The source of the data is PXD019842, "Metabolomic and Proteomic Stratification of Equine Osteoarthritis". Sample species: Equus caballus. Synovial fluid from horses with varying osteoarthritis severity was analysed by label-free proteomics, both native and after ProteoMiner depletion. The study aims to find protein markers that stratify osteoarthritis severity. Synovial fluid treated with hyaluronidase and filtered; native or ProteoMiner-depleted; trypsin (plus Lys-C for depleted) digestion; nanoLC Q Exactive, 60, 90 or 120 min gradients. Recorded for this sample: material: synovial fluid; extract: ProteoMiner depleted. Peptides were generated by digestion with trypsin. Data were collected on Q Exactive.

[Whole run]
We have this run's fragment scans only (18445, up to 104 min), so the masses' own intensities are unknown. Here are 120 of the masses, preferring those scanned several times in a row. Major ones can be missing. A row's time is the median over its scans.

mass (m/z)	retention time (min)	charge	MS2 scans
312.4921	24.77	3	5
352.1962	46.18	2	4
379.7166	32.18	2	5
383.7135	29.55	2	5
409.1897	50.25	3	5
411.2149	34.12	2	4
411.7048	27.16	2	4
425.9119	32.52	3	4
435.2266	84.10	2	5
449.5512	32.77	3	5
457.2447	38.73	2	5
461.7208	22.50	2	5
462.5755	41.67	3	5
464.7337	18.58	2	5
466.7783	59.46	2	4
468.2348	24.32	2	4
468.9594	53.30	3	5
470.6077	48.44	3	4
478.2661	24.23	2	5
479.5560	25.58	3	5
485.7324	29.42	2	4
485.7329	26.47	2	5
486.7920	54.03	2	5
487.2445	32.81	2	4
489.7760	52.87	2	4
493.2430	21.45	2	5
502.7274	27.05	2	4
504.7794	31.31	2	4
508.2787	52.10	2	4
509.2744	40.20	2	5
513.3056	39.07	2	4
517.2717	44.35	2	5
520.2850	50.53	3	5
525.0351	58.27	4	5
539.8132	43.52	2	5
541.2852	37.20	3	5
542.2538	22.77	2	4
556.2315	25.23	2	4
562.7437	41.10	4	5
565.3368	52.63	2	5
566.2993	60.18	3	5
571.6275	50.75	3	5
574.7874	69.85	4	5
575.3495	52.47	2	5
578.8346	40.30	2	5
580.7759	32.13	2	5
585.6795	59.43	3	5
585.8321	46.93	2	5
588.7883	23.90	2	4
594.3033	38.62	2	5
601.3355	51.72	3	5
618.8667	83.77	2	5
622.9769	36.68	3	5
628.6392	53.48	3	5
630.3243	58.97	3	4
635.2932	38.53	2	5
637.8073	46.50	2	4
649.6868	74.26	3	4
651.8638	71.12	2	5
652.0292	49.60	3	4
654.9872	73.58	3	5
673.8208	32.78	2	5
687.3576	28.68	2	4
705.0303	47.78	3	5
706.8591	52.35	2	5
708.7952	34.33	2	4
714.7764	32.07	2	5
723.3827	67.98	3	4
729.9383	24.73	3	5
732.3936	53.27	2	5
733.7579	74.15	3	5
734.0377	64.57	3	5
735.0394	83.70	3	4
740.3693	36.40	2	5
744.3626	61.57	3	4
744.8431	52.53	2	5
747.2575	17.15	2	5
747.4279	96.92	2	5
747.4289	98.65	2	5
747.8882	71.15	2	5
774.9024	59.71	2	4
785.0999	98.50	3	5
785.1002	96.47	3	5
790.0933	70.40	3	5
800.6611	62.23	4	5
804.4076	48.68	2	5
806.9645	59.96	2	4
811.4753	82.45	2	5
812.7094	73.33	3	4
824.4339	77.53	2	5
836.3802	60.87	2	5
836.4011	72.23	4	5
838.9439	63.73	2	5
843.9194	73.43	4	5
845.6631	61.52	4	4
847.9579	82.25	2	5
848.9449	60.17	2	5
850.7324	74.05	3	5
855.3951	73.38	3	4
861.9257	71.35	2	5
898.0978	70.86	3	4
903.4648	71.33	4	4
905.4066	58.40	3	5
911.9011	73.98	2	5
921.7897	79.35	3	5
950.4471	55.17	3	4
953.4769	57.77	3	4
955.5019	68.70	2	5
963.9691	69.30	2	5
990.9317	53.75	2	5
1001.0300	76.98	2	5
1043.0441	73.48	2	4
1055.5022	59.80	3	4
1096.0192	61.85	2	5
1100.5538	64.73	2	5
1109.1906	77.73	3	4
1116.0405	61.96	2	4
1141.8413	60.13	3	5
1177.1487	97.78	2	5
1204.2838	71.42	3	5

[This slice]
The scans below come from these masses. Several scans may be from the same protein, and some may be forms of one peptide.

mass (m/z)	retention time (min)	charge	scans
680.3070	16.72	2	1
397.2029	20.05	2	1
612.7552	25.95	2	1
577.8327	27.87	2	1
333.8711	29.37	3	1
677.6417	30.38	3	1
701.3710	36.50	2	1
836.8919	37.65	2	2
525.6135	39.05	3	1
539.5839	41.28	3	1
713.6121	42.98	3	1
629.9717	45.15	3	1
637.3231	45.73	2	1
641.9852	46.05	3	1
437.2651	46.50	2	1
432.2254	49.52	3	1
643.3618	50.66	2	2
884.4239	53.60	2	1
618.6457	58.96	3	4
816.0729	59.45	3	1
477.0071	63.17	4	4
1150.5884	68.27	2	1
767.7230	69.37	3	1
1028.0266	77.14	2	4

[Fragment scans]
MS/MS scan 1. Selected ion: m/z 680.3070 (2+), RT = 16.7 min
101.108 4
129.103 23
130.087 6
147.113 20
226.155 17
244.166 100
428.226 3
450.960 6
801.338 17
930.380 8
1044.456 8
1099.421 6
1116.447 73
Top candidate: RAAEEEDEADPK
Match probability: 90%
Runners-up: nothing close
What each peak is: 147.113 = y1; 244.166 = y2; 428.226 = b4; 801.338 = b7; 930.380 = b8; 1116.447 = b10; 129.103 = y1-H2O; 130.087 = y1-NH3; 226.155 = y2-H2O; 1099.421 = b10-NH3; 101.108 = imm K

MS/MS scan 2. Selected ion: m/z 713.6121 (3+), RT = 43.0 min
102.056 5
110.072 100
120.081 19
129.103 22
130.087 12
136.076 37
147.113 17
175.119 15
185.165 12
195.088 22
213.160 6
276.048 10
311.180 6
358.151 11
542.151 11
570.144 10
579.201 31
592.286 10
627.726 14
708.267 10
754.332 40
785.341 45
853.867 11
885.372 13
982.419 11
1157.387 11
Top candidate: C(+39.99)C(+57.02)EHGMRENPMGFSC(+57.02)QR
Match probability: 40%
Runners-up: nothing close
What each peak is: 175.119 = y1; 754.332 = y6; 885.372 = y7; 982.419 = y8; 785.341 = y13^2; 853.867 = y14^2; 570.144 = b4; 1157.387 = b9; 579.201 = b9^2; 627.726 = b10^2; 276.048 = a2; 542.151 = a4; 195.088 = internal HG; 102.056 = imm E; 110.072 = imm H; 120.081 = imm F

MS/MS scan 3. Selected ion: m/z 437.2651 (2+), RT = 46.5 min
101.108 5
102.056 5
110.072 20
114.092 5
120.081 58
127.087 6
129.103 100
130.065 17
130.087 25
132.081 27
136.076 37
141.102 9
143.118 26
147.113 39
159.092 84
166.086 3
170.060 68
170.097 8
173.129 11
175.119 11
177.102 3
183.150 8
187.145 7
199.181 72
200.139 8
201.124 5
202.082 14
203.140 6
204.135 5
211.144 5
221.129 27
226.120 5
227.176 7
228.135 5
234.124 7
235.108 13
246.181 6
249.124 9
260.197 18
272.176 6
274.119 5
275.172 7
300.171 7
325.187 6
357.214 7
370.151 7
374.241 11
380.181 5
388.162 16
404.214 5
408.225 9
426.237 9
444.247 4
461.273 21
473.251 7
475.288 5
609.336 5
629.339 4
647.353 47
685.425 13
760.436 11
Top candidate: IIWSNLK
Match probability: 99%
Runners-up: nothing close
What each peak is: 147.113 = y1; 260.197 = y2; 374.241 = y3; 461.273 = y4; 647.353 = y5; 760.436 = y6; 227.176 = b2; 129.103 = y1-H2O; 130.087 = y1-NH3; 357.214 = y3-NH3; 444.247 = y4-NH3; 629.339 = y5-H2O; 199.181 = a2; 370.151 = internal WSN-H2O; 388.162 = internal WSN; 101.108 = imm K; 159.092 = imm W

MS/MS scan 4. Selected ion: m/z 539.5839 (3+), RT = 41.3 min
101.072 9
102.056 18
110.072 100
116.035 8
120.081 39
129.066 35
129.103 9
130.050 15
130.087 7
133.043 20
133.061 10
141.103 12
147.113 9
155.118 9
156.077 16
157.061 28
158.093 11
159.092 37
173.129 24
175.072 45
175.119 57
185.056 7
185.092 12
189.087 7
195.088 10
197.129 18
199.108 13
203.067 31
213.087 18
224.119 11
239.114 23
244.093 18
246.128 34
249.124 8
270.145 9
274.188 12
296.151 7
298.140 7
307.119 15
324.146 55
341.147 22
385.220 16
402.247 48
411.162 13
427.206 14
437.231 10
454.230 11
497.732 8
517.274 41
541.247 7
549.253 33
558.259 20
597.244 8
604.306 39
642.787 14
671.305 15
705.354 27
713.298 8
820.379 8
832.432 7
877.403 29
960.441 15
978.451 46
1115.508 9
Top candidate: N(+0.98)SLWHTGDTSDQVR
Match probability: 98%
Runners-up: nothing close
What each peak is: 175.119 = y1; 274.188 = y2; 402.247 = y3; 517.274 = y4; 604.306 = y5; 705.354 = y6; 820.379 = y7; 877.403 = y8; 978.451 = y9; 1115.508 = y10; 558.259 = y10^2; 203.067 = b2; 158.093 = y1-NH3; 385.220 = y3-NH3; 960.441 = y9-H2O; 549.253 = y10-H2O^2; 642.787 = y11-NH3^2; 185.056 = b2-H2O; 298.140 = b3-H2O; 713.298 = b13-NH3^2; 175.072 = a2; 189.087 = internal TS; 239.114 = internal HT; 244.093 = internal DQ; 296.151 = internal WH-CO; 324.146 = internal WH; 411.162 = internal HTGD; 437.231 = internal LWH; 101.072 = imm Q; 110.072 = imm H; 159.092 = imm W

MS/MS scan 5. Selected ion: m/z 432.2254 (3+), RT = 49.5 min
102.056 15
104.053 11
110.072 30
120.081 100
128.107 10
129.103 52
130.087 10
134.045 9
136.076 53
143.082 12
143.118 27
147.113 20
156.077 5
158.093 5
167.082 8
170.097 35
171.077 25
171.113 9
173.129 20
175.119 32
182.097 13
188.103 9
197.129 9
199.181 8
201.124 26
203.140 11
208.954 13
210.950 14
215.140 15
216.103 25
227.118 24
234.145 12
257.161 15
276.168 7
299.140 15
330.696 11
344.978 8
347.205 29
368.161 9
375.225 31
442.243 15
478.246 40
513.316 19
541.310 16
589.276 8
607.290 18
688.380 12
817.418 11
Top candidate: GVREVFEMATR
Match probability: 99%
Runners-up: nothing close
What each peak is: 175.119 = y1; 276.168 = y2; 347.205 = y3; 478.246 = y4; 607.290 = y5; 442.243 = b4; 541.310 = b5; 688.380 = b6; 817.418 = b7; 158.093 = y1-NH3; 589.276 = y5-H2O; 129.103 = a2; 513.316 = a5; 102.056 = imm E; 104.053 = imm M; 120.081 = imm F

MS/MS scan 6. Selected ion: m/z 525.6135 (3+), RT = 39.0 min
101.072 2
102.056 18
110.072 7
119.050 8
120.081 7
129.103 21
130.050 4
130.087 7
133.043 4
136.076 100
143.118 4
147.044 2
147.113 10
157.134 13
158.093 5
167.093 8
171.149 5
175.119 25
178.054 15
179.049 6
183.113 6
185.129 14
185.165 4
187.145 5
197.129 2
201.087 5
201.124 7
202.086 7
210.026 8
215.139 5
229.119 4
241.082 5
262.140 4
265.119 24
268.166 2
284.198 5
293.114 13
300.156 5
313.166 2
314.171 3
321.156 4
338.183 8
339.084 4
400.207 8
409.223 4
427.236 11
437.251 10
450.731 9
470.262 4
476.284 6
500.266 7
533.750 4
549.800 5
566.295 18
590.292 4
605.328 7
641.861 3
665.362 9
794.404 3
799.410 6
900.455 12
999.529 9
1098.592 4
Top candidate: YEALVVTH(+57.02)ESTIR
Match probability: 90%
Runners-up: nothing close
What each peak is: 175.119 = y1; 476.284 = y4; 605.328 = y5; 799.410 = y6; 400.207 = y6^2; 900.455 = y7; 450.731 = y7^2; 999.529 = y8; 500.266 = y8^2; 1098.592 = y9; 549.800 = y9^2; 641.861 = y11^2; 293.114 = b2; 158.093 = y1-NH3; 265.119 = a2; 157.134 = internal AL-CO; 183.113 = internal VT-H2O; 185.129 = internal AL; 187.145 = internal TI-CO; 197.129 = internal TI-H2O; 201.087 = internal EA; 201.124 = internal VT; 215.139 = internal TI; 284.198 = internal ALV; 314.171 = internal EAL; 102.056 = imm E; 110.072 = imm H; 136.076 = imm Y

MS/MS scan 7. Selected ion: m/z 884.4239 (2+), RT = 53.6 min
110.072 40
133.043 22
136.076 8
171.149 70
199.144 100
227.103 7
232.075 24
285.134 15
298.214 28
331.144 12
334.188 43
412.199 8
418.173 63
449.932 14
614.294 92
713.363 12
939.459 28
Top candidate: VVVAC(+57.02)EGNPEVPVHFD
Match probability: 90%
Runners-up: nothing close
What each peak is: 418.173 = y3; 614.294 = y5; 713.363 = y6; 939.459 = y8; 199.144 = b2; 298.214 = b3; 171.149 = a2; 227.103 = internal PE; 232.075 = internal AC(+57.02); 285.134 = internal HF; 331.144 = internal VAC(+57.02); 334.188 = internal PVH; 110.072 = imm H; 133.043 = imm C(cam)

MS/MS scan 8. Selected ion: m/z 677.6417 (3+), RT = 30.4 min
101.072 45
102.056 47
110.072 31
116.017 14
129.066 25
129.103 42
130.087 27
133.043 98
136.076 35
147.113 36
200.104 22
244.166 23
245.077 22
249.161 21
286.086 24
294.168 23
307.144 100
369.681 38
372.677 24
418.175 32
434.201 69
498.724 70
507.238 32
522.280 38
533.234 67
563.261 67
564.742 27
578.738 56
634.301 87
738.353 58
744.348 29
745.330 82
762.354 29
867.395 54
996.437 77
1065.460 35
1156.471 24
Top candidate: unknown

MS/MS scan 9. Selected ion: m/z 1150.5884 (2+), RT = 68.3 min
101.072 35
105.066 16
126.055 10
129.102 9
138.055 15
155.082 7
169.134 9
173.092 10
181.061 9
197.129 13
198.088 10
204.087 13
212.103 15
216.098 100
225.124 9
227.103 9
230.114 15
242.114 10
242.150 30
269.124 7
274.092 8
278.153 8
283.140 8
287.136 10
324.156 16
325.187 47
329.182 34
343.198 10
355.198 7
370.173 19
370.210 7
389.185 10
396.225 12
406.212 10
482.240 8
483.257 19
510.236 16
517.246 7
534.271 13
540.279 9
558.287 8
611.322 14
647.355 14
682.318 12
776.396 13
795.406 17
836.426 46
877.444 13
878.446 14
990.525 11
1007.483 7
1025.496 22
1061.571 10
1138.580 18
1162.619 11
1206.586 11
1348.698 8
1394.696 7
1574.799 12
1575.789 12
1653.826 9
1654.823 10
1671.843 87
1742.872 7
Top candidate: SQLQTAPPEWTALTEIQQMK
Match probability: 99%
Runners-up: nothing close
What each peak is: 278.153 = y2; 406.212 = y3; 534.271 = y4; 647.355 = y5; 776.396 = y6; 877.444 = y7; 990.525 = y8; 1061.571 = y9; 1162.619 = y10; 1348.698 = y11; 1574.799 = y13; 1671.843 = y14; 836.426 = y14^2; 1742.872 = y15; 216.098 = b2; 329.182 = b3; 558.287 = b5; 1653.826 = b15; 129.102 = y1-H2O; 389.185 = y3-NH3; 517.246 = y4-NH3; 1654.823 = y14-NH3; 198.088 = b2-H2O; 540.279 = b5-H2O; 611.322 = b6-H2O; 155.082 = internal TA-H2O; 173.092 = internal TA; 212.103 = internal QT-H2O; 227.103 = internal PE; 230.114 = internal QT; 242.150 = internal QL; 324.156 = internal PPE; 325.187 = internal LQT-H2O; 343.198 = internal LQT; 370.210 = internal QLQ; 510.236 = internal PPEW; 682.318 = internal PPEWTA; 101.072 = imm Q; 878.446 = y7+i; 1575.789 = y13+i

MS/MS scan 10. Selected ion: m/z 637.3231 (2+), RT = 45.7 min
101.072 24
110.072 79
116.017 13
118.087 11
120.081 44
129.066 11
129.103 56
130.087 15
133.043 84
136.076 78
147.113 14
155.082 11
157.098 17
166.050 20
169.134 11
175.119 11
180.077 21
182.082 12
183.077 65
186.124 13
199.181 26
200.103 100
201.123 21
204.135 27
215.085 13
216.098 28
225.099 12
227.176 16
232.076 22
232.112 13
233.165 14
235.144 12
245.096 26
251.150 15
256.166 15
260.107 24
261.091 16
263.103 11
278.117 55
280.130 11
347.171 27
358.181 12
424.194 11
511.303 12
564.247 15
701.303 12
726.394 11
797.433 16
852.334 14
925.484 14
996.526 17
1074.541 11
Top candidate: AQFILHSQAC(+57.02)V
Match probability: 99%
Runners-up: nothing close
What each peak is: 118.087 = y1; 278.117 = y2; 564.247 = y5; 701.303 = y6; 1074.541 = y9; 200.103 = b2; 347.171 = b3; 797.433 = b7; 925.484 = b8; 996.526 = b9; 260.107 = y2-H2O; 183.077 = b2-NH3; 424.194 = internal HSQA; 511.303 = internal FILH; 101.072 = imm Q; 110.072 = imm H; 120.081 = imm F; 133.043 = imm C(cam)

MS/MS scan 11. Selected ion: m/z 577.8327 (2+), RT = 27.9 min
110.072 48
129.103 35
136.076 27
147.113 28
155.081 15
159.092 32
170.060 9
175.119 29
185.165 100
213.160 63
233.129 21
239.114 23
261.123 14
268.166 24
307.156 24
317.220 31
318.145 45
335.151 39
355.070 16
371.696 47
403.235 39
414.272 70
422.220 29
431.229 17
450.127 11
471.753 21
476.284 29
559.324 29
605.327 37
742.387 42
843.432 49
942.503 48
Compared with scan 6, this peptide measures about 420.17 Da lighter. Shared peaks include scan 6's y1, y4 and y5.
Top candidate: LVVTHESTIR
Match probability: 99%
Runners-up: nothing close
What each peak is: 175.119 = y1; 476.284 = y4; 605.327 = y5; 742.387 = y6; 371.696 = y6^2; 843.432 = y7; 422.220 = y7^2; 942.503 = y8; 471.753 = y8^2; 213.160 = b2; 185.165 = a2; 239.114 = internal TH; 110.072 = imm H

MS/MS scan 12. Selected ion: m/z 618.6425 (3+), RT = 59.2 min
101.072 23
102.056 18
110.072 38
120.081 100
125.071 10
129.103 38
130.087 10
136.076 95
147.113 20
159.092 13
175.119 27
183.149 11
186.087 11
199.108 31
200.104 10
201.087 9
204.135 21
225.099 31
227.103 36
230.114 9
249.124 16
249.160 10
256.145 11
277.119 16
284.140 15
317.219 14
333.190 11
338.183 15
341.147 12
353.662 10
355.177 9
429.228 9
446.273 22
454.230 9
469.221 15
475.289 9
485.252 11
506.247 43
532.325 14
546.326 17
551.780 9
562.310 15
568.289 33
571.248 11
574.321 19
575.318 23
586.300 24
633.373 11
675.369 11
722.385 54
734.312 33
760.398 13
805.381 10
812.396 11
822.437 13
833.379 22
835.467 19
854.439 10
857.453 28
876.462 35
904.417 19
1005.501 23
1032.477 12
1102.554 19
Top candidate: (+26.02)-DSGREYVAQFEASALGK
Match probability: 65%
Runners-up: nothing close
What each peak is: 147.113 = y1; 204.135 = y2; 317.219 = y3; 475.289 = y5; 546.326 = y6; 675.369 = y7; 822.437 = y8; 571.248 = b5; 734.312 = b6; 833.379 = b7; 904.417 = b8; 1032.477 = b9; 129.103 = y1-H2O; 130.087 = y1-NH3; 277.119 = b5-H2O^2; 201.087 = a2; 805.381 = a7; 230.114 = internal ASA; 101.072 = imm Q; 102.056 = imm E; 120.081 = imm F; 136.076 = imm Y

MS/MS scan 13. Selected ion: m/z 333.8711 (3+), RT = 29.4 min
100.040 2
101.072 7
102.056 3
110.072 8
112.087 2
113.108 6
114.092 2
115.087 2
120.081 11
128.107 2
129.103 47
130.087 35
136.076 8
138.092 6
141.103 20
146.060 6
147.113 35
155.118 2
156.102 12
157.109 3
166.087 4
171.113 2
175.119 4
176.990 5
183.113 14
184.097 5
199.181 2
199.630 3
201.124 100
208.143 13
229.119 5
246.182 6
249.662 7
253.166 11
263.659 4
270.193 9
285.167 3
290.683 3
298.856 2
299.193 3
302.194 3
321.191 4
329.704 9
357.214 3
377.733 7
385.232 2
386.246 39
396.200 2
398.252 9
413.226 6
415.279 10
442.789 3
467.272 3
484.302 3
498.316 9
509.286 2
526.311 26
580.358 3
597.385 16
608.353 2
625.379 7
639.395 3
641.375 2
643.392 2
Top candidate: DLLRQQVK
Match probability: 90%
Runners-up: nothing close
What each peak is: 147.113 = y1; 246.182 = y2; 329.704 = y5^2; 386.246 = y6^2; 442.789 = y7^2; 229.119 = b2; 129.103 = y1-H2O; 130.087 = y1-NH3; 357.214 = y3-NH3; 641.375 = y5-NH3; 321.191 = y5-NH3^2; 377.733 = y6-NH3^2; 608.353 = b5-H2O; 201.124 = a2; 270.193 = internal LR; 285.167 = internal RQ; 398.252 = internal LRQ; 413.226 = internal RQQ; 526.311 = internal LRQQ; 101.072 = imm Q; 112.087 = imm R-NH3

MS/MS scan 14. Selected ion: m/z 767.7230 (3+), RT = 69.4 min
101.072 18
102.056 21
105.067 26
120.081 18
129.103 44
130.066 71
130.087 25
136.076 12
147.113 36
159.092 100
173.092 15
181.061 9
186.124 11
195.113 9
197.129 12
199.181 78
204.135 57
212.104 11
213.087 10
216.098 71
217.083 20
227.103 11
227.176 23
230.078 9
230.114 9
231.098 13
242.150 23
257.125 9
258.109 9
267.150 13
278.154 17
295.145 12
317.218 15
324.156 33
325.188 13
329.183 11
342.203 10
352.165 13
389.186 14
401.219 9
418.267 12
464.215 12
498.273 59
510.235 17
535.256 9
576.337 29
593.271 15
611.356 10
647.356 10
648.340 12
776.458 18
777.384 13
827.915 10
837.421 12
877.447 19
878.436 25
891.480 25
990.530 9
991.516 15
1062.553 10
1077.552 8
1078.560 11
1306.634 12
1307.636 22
Against scan 9, this peptide measures about 0.98 Da heavier. The peaks in common include scan 9's b2, b3 and y2. Shifted by that mass: scan 9's y4 to 535.256, y5 to 648.340, y6 to 777.384, y7 to 878.436, y8 to 991.516.
Top candidate: SQLQTAPPEWTALTEIQ(+0.98)QMK
Match probability: 50%
Runners-up: SQLQTAPPEWTALTEIQQ(+0.98)MK, 45%
The doubt is over which residue is modified.
What each peak is for the first candidate: 147.113 = y1; 278.154 = y2; 535.256 = y4; 648.340 = y5; 777.384 = y6; 878.436 = y7; 991.516 = y8; 1062.553 = y9; 216.098 = b2; 329.183 = b3; 129.103 = y1-H2O; 130.087 = y1-NH3; 389.186 = y3-NH3; 827.915 = y14-H2O^2; 324.156 = internal PPE; 510.235 = internal PPEW; 101.072 = imm Q; 102.056 = imm E; 159.092 = imm W

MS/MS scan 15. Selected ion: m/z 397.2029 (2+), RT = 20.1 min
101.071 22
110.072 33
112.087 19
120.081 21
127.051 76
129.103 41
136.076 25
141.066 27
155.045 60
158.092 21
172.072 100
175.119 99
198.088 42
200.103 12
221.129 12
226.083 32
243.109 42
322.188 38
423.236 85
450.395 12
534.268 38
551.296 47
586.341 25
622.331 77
Top candidate: GNAQTFR
Match probability: 99%
Runners-up: nothing close
What each peak is: 175.119 = y1; 322.188 = y2; 423.236 = y3; 551.296 = y4; 622.331 = y5; 172.072 = b2; 243.109 = b3; 158.092 = y1-NH3; 534.268 = y4-NH3; 155.045 = b2-NH3; 226.083 = b3-NH3; 200.103 = internal AQ; 101.071 = imm Q; 112.087 = imm R-NH3; 120.081 = imm F

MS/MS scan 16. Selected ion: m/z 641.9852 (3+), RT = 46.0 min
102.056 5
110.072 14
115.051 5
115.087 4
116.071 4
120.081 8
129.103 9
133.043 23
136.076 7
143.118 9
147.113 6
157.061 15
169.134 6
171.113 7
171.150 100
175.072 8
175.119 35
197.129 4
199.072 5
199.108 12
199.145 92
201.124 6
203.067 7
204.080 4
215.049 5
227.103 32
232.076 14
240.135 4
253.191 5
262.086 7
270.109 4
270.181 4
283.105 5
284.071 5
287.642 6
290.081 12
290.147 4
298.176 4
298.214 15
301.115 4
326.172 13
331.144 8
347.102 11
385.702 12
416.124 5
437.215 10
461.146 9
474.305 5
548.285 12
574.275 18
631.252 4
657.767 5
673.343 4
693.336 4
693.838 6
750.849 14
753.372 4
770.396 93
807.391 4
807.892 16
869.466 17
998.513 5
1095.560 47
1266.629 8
Relative to scan 7, the neutral mass is about 156.10 Da heavier. Shared peaks include scan 7's b2 and b3. Shifted by that mass: that scan's y3 to 574.275 (y4 here), y5 to 770.396 (y6 here), y6 to 869.466 (y7 here), y8 to 1095.560 (y9 here).
Top candidate: VVVAC(+57.02)EGNPEVPVHFDR
Match probability: 99%
Runners-up: nothing close
What each peak is: 175.119 = y1; 290.147 = y2; 437.215 = y3; 574.275 = y4; 287.642 = y4^2; 673.343 = y5; 770.396 = y6; 385.702 = y6^2; 869.466 = y7; 998.513 = y8; 1095.560 = y9; 548.285 = y9^2; 1266.629 = y11; 199.145 = b2; 298.214 = b3; 753.372 = y6-NH3; 171.150 = a2; 143.118 = internal VA-CO; 169.134 = internal VP-CO; 171.113 = internal VA; 197.129 = internal VP; 199.108 = internal PE-CO; 204.080 = internal AC(+57.02)-CO; 227.103 = internal PE; 232.076 = internal AC(+57.02); 262.086 = internal C(+57.02)E-CO; 270.181 = internal VVA; 283.105 = internal EGN-H2O; 290.081 = internal C(+57.02)E; 301.115 = internal EGN; 326.172 = internal PEV; 331.144 = internal VAC(+57.02); 347.102 = internal C(+57.02)EG; 461.146 = internal C(+57.02)EGN; 102.056 = imm E; 110.072 = imm H; 120.081 = imm F; 133.043 = imm C(cam)

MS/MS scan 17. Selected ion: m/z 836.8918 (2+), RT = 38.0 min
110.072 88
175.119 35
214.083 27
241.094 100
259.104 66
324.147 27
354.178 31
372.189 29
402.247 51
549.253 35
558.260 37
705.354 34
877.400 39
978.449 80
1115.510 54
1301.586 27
Relative to scan 4, the neutral mass is about 56.04 Da heavier. Shared peaks include that scan's y1, y3, y6, y8, y9 and y10. Shifted by that mass: that scan's b2 to 259.104.
Top candidate: (+57.02)-NSLWHTGDTSDQVR
Match probability: 75%
Runners-up: nothing close
What each peak is: 175.119 = y1; 402.247 = y3; 705.354 = y6; 877.400 = y8; 978.449 = y9; 1115.510 = y10; 1301.586 = y11; 259.104 = b2; 372.189 = b3; 549.253 = y10-H2O^2; 241.094 = b2-H2O; 354.178 = b3-H2O; 324.147 = internal WH; 110.072 = imm H

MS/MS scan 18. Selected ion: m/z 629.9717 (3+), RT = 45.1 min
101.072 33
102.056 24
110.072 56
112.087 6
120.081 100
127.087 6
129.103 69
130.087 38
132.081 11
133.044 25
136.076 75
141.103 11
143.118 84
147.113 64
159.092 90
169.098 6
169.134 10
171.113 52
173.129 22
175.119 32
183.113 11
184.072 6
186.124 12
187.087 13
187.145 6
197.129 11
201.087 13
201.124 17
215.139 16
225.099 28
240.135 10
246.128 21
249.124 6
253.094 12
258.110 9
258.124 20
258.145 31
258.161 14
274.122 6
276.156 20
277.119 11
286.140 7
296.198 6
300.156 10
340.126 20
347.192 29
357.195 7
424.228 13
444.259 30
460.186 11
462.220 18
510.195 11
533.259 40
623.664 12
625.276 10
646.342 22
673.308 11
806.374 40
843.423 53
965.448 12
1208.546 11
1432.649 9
Top candidate: VAWVSHDSTVC(+57.02)LADAEK
Match probability: 99%
Runners-up: nothing close
What each peak is: 147.113 = y1; 276.156 = y2; 347.192 = y3; 462.220 = y4; 533.259 = y5; 646.342 = y6; 806.374 = y7; 1208.546 = y11; 673.308 = y12^2; 1432.649 = y13; 171.113 = b2; 357.195 = b3; 129.103 = y1-H2O; 130.087 = y1-NH3; 258.145 = y2-H2O; 258.124 = y5-H2O^2; 965.448 = b9-H2O; 143.118 = a2; 173.129 = internal TV-CO; 183.113 = internal TV-H2O; 201.087 = internal AE; 201.124 = internal TV; 225.099 = internal SH; 246.128 = internal C(+57.02)L-CO; 253.094 = internal HD; 258.110 = internal ADA; 274.122 = internal C(+57.02)L; 300.156 = internal LAD; 340.126 = internal SHD; 460.186 = internal C(+57.02)LAD; 102.056 = imm E; 110.072 = imm H; 133.044 = imm C(cam); 159.092 = imm W

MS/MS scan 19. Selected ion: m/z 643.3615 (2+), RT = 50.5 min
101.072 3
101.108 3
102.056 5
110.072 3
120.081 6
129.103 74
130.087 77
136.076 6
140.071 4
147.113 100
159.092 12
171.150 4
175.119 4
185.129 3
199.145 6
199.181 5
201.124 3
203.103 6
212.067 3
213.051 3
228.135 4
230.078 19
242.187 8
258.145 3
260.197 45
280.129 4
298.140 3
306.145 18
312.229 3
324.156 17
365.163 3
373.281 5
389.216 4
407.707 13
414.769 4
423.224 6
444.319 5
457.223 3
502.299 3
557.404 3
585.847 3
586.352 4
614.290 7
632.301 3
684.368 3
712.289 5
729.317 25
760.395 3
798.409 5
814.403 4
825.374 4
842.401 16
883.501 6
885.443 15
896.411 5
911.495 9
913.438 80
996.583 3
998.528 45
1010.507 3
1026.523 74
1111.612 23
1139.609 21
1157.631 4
Top candidate: DNLDRDIALLK
Match probability: 99%
Runners-up: nothing close
What each peak is: 147.113 = y1; 260.197 = y2; 373.281 = y3; 444.319 = y4; 557.404 = y5; 414.769 = y7^2; 585.847 = y10^2; 230.078 = b2; 614.290 = b5; 729.317 = b6; 365.163 = b6^2; 842.401 = b7; 913.438 = b8; 457.223 = b8^2; 1026.523 = b9; 1139.609 = b10; 129.103 = y1-H2O; 130.087 = y1-NH3; 242.187 = y2-H2O; 212.067 = b2-H2O; 213.051 = b2-NH3; 712.289 = b6-NH3; 825.374 = b7-NH3; 896.411 = b8-NH3; 814.403 = a7; 885.443 = a8; 998.528 = a9; 1111.612 = a10; 185.129 = internal IA; 228.135 = internal NL; 101.108 = imm K; 586.352 = y10^2+i

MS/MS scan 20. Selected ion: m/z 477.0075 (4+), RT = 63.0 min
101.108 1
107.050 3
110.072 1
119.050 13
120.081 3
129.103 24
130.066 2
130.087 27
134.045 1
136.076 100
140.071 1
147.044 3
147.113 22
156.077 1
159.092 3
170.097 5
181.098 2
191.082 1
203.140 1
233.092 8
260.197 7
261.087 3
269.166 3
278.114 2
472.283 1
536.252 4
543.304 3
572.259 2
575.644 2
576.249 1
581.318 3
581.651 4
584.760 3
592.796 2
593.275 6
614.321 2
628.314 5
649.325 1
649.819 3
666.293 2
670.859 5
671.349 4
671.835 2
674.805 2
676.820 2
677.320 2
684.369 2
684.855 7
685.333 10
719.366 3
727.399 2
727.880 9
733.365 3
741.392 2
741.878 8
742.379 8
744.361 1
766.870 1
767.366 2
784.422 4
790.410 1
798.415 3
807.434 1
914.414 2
Against scan 19, this peptide measures about 619.29 Da heavier. Shared peaks include scan 19's y1 and y2. Shifted by that mass, divided by the ion's charge: that scan's b6^2 to 674.805 (b10^2 here), b8^2 to 766.870 (b12^2 here).
Top candidate: YNWRDNLDRDIALLK
Match probability: 99%
Runners-up: nothing close
What each peak is: 147.113 = y1; 260.197 = y2; 472.283 = y8^2; 543.304 = y13^3; 581.318 = y14^3; 278.114 = b2; 674.805 = b10^2; 766.870 = b12^2; 129.103 = y1-H2O; 130.087 = y1-NH3; 261.087 = b2-NH3; 666.293 = b10-NH3^2; 572.259 = internal NWRD; 101.108 = imm K; 136.076 = imm Y; 159.092 = imm W; 581.651 = y14^3+i; 767.366 = b12^2+i

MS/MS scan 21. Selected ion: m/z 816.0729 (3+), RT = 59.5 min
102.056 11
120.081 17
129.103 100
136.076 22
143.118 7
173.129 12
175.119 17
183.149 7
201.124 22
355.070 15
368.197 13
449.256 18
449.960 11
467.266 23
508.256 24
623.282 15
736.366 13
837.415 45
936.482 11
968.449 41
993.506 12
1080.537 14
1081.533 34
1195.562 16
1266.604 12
Top candidate: VRFYEGSELVADSGVTIDTTMR
Match probability: 99%
Runners-up: nothing close
What each peak is: 175.119 = y1; 508.256 = y4; 623.282 = y5; 736.366 = y6; 837.415 = y7; 936.482 = y8; 993.506 = y9; 1080.537 = y10; 1195.562 = y11; 1266.604 = y12; 968.449 = b8; 1081.533 = b9; 173.129 = internal VT-CO; 201.124 = internal VT; 102.056 = imm E; 120.081 = imm F; 136.076 = imm Y

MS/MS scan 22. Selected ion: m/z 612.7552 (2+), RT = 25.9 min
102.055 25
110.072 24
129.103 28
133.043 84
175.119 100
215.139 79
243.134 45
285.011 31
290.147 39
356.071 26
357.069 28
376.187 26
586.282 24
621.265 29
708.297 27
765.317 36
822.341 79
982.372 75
Top candidate: LEC(+57.02)GGSAMEDR
Match probability: 99%
Runners-up: nothing close
What each peak is: 175.119 = y1; 290.147 = y2; 621.265 = y5; 708.297 = y6; 765.317 = y7; 822.341 = y8; 982.372 = y9; 243.134 = b2; 215.139 = a2; 102.055 = imm E; 133.043 = imm C(cam)

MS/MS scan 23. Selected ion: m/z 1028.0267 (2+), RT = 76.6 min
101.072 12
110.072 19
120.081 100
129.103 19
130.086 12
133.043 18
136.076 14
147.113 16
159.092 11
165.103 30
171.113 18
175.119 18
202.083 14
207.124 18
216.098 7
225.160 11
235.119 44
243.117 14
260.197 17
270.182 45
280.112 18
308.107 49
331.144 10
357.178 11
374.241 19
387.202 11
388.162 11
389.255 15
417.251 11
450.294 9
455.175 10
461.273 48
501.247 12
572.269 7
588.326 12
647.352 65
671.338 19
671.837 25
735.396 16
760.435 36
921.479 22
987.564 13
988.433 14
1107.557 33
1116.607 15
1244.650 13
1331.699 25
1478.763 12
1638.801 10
Compared with scan 3, this peptide measures about 1181.52 Da heavier. Recurring here: scan 3's y1, y2, y3, y4, y5 and y6.
Top candidate: LGVFC(+57.02)FSQENIIWSNLK
Match probability: 99%
Runners-up: nothing close
What each peak is: 147.113 = y1; 260.197 = y2; 374.241 = y3; 461.273 = y4; 647.352 = y5; 760.435 = y6; 987.564 = y8; 1116.607 = y9; 1331.699 = y11; 1478.763 = y12; 1638.801 = y13; 171.113 = b2; 270.182 = b3; 417.251 = b4; 129.103 = y1-H2O; 130.086 = y1-NH3; 389.255 = a4; 202.083 = internal SN; 216.098 = internal SQ; 280.112 = internal FC(+57.02)-CO; 308.107 = internal FC(+57.02); 357.178 = internal ENI; 387.202 = internal IWS; 388.162 = internal WSN; 455.175 = internal FC(+57.02)F; 501.247 = internal IWSN; 101.072 = imm Q; 120.081 = imm F; 133.043 = imm C(cam); 159.092 = imm W

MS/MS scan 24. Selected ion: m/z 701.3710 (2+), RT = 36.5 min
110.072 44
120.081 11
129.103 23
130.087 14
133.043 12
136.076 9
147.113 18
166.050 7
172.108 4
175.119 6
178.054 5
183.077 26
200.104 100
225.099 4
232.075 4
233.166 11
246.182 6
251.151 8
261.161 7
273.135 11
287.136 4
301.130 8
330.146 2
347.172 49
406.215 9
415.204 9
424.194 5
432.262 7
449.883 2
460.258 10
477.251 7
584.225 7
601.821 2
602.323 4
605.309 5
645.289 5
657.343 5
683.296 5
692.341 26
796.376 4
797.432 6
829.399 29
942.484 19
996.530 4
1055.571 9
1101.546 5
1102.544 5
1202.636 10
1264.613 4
Compared with scan 10, the neutral mass is about 128.10 Da heavier. Recurring here: scan 10's b2, b3, b7 and b9. Moved by the same mass: scan 10's y1 to 246.182 (y2 here), y2 to 406.215 (y3 here), y5 to 692.341 (y6 here), y6 to 829.399 (y7 here), y9 to 1202.636 (y10 here).
Top candidate: AQFILHSQAC(+57.02)VK
Match probability: 99%
Runners-up: nothing close
What each peak is: 147.113 = y1; 246.182 = y2; 406.215 = y3; 477.251 = y4; 605.309 = y5; 692.341 = y6; 829.399 = y7; 415.204 = y7^2; 942.484 = y8; 1055.571 = y9; 1202.636 = y10; 601.821 = y10^2; 200.104 = b2; 347.172 = b3; 460.258 = b4; 797.432 = b7; 996.530 = b9; 129.103 = y1-H2O; 130.087 = y1-NH3; 657.343 = y11-NH3^2; 183.077 = b2-NH3; 330.146 = b3-NH3; 172.108 = a2; 432.262 = a4; 225.099 = internal HS; 232.075 = internal AC(+57.02); 233.166 = internal FI-CO; 251.151 = internal LH; 261.161 = internal FI; 287.136 = internal SQA; 424.194 = internal HSQA; 110.072 = imm H; 120.081 = imm F; 133.043 = imm C(cam)

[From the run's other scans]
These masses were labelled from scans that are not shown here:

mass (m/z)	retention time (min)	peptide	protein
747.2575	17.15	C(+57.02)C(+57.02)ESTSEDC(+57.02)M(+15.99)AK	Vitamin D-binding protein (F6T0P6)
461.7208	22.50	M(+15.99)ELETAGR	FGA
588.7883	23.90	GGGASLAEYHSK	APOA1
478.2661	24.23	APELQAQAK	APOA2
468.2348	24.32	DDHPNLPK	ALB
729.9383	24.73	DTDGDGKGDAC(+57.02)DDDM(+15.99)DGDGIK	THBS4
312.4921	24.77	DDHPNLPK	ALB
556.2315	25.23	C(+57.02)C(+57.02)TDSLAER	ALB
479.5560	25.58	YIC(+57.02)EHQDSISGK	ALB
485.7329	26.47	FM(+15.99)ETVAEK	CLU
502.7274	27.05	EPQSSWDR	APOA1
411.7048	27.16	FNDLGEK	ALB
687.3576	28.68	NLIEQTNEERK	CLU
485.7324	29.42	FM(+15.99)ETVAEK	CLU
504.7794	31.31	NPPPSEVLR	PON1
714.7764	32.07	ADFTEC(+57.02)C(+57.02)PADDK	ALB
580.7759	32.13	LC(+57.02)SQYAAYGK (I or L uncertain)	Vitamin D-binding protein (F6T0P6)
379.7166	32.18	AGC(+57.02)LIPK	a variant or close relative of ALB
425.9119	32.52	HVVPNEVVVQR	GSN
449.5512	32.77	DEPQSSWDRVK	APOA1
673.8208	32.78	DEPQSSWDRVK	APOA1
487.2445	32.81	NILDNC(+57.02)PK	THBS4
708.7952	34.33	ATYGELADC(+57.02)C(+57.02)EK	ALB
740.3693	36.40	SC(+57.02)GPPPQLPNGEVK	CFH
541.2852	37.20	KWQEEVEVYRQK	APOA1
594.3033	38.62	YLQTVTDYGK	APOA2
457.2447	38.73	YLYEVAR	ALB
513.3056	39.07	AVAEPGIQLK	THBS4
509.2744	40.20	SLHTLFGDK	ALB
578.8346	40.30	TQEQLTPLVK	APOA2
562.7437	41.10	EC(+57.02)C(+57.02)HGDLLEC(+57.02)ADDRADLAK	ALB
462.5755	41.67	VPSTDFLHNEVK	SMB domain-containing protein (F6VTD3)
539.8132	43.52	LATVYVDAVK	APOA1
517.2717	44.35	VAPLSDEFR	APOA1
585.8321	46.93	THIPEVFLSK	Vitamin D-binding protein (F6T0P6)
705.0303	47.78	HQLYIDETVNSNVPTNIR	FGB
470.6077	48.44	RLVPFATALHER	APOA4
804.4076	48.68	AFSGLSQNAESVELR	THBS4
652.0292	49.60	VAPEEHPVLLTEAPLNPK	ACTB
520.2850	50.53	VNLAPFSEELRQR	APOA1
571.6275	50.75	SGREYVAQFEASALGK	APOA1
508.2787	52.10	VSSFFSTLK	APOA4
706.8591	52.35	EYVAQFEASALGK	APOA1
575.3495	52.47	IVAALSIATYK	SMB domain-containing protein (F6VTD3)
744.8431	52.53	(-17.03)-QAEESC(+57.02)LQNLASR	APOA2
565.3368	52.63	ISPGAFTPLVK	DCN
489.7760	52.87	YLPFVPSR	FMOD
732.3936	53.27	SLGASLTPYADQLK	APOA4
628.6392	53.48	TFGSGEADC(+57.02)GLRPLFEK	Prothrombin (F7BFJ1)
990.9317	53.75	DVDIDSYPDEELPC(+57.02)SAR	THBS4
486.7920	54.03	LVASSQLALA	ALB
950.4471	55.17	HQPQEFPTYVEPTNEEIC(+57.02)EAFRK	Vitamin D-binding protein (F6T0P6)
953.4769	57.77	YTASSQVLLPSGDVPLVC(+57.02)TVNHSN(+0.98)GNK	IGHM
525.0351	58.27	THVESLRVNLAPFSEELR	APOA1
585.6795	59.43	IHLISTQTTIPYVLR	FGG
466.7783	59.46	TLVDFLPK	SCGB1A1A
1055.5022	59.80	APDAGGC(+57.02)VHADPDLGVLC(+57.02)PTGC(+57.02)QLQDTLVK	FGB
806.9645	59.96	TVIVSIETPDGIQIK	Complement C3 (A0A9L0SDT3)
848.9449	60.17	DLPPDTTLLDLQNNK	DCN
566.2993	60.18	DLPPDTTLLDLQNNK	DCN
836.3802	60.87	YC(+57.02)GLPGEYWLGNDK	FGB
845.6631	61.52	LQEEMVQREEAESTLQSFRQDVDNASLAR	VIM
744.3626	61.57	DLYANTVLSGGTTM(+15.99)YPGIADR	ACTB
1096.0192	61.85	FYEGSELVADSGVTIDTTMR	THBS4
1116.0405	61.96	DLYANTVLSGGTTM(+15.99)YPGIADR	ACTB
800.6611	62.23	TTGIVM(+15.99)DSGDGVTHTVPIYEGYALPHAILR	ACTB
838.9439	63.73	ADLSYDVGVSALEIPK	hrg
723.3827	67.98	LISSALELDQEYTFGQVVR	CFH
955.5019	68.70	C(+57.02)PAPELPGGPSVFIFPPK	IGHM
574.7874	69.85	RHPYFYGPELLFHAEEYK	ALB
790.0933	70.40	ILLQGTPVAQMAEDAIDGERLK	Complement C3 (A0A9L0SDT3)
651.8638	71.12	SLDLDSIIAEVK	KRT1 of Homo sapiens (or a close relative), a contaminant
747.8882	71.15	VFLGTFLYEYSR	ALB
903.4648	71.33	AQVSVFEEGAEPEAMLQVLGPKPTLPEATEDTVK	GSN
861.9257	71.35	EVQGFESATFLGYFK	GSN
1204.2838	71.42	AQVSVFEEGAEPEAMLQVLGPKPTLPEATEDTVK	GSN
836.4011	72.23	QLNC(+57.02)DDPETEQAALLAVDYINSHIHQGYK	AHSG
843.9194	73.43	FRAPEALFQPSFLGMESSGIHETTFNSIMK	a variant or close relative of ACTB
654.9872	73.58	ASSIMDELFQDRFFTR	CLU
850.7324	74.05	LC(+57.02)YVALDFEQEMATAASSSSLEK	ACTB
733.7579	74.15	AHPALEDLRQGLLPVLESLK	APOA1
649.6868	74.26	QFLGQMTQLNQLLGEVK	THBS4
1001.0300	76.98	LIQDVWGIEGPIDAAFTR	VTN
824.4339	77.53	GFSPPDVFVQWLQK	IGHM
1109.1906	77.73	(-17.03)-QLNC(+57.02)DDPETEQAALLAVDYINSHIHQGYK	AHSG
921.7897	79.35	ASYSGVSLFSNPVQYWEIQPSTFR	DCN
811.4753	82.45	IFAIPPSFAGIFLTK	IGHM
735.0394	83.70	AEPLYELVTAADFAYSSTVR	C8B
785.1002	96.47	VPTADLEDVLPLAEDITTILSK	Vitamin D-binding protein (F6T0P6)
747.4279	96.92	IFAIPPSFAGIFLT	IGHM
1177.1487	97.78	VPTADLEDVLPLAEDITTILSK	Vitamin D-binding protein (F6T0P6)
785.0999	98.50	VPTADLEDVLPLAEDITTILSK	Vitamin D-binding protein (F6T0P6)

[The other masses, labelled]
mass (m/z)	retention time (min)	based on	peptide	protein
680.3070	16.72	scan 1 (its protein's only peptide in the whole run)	RAAEEEDEADPK	Parathymosin (A0A9L0R2D4) (rests on one peptide)
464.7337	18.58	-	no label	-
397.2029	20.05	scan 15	GNAQTFR	Ig-like domain-containing protein (A0A3Q2HJE2)
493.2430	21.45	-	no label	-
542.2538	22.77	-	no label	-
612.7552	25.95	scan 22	LEC(+57.02)GGSAMEDR	ALDH1A3
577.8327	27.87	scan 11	LVVTHESTIR	FGG
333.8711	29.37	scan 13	DLLRQQVK	THBS4
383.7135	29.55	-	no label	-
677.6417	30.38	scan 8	no label	-
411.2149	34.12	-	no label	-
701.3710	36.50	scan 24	AQFILHSQAC(+57.02)VK	Complement C3 (A0A9L0SDT3)
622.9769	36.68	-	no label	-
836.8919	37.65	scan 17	(+57.02)-NSLWHTGDTSDQVR (uncertain)	THBS4, if the peptide is right
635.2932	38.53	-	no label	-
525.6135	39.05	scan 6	YEALVVTH(+57.02)ESTIR	FGG
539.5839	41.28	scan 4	N(+0.98)SLWHTGDTSDQVR	THBS4
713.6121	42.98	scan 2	C(+39.99)C(+57.02)EHGMRENPMGFSC(+57.02)QR (only a guess)	Complement C3 (A0A9L0SDT3), if the peptide is right
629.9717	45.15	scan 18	VAWVSHDSTVC(+57.02)LADAEK	ARPC1B
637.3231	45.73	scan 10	AQFILHSQAC(+57.02)V	Complement C3 (A0A9L0SDT3)
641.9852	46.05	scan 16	VVVAC(+57.02)EGNPEVPVHFDR	RNASE4
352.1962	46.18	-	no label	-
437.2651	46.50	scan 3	IIWSNLK	THBS4
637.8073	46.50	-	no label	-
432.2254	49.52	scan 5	GVREVFEMATR	RHOA
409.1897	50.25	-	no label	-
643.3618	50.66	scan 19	DNLDRDIALLK	Prothrombin (F7BFJ1)
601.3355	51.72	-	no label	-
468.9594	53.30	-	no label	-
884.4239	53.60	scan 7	VVVAC(+57.02)EGNPEVPVHFD	RNASE4
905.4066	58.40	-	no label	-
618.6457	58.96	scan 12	(+26.02)-DSGREYVAQFEASALGK (uncertain)	APOA1, if the peptide is right
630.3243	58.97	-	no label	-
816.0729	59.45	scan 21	VRFYEGSELVADSGVTIDTTMR	THBS4
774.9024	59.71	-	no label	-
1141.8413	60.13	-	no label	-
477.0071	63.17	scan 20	YNWRDNLDRDIALLK	Prothrombin (F7BFJ1)
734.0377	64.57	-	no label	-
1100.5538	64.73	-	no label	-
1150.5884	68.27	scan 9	SQLQTAPPEWTALTEIQQMK	FGA
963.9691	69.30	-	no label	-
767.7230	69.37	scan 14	SQLQTAPPEWTALTEIQ(+0.98)QMK (site uncertain)	FGA
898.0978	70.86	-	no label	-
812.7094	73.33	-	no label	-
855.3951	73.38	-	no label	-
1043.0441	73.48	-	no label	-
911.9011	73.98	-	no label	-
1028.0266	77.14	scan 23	LGVFC(+57.02)FSQENIIWSNLK	THBS4
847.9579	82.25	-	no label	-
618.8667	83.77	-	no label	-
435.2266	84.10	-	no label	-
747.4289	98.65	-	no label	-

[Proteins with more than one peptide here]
- Scans 3, 4, 13, 21 and 23: 5 peptides of Thrombospondin-4 (THBS4, F7E0P3). These scans cover residues 239-246, 851-864, 896-917 and 921-937 of its 961 residues. Scan 17 may belong here too.
- Scans 6 and 11: 2 peptides of Fibrinogen gamma chain (FGG, F6W2Y1). These scans cover residues 122-134 of its 444 residues.
- Scans 7 and 16: 2 peptides of Ribonuclease 4 (RNASE4, W0UVF5). These scans cover residues 131-147 of its 147 residues.
- Scans 10 and 24: 2 peptides of Complement C3 (C3, A0A9L0SDT3). These scans cover residues 780-791 of its 1732 residues. Scan 2 may belong here too.
- Scans 19 and 20: 2 peptides of Prothrombin (F2, F7BFJ1). These scans cover residues 453-467 of its 622 residues.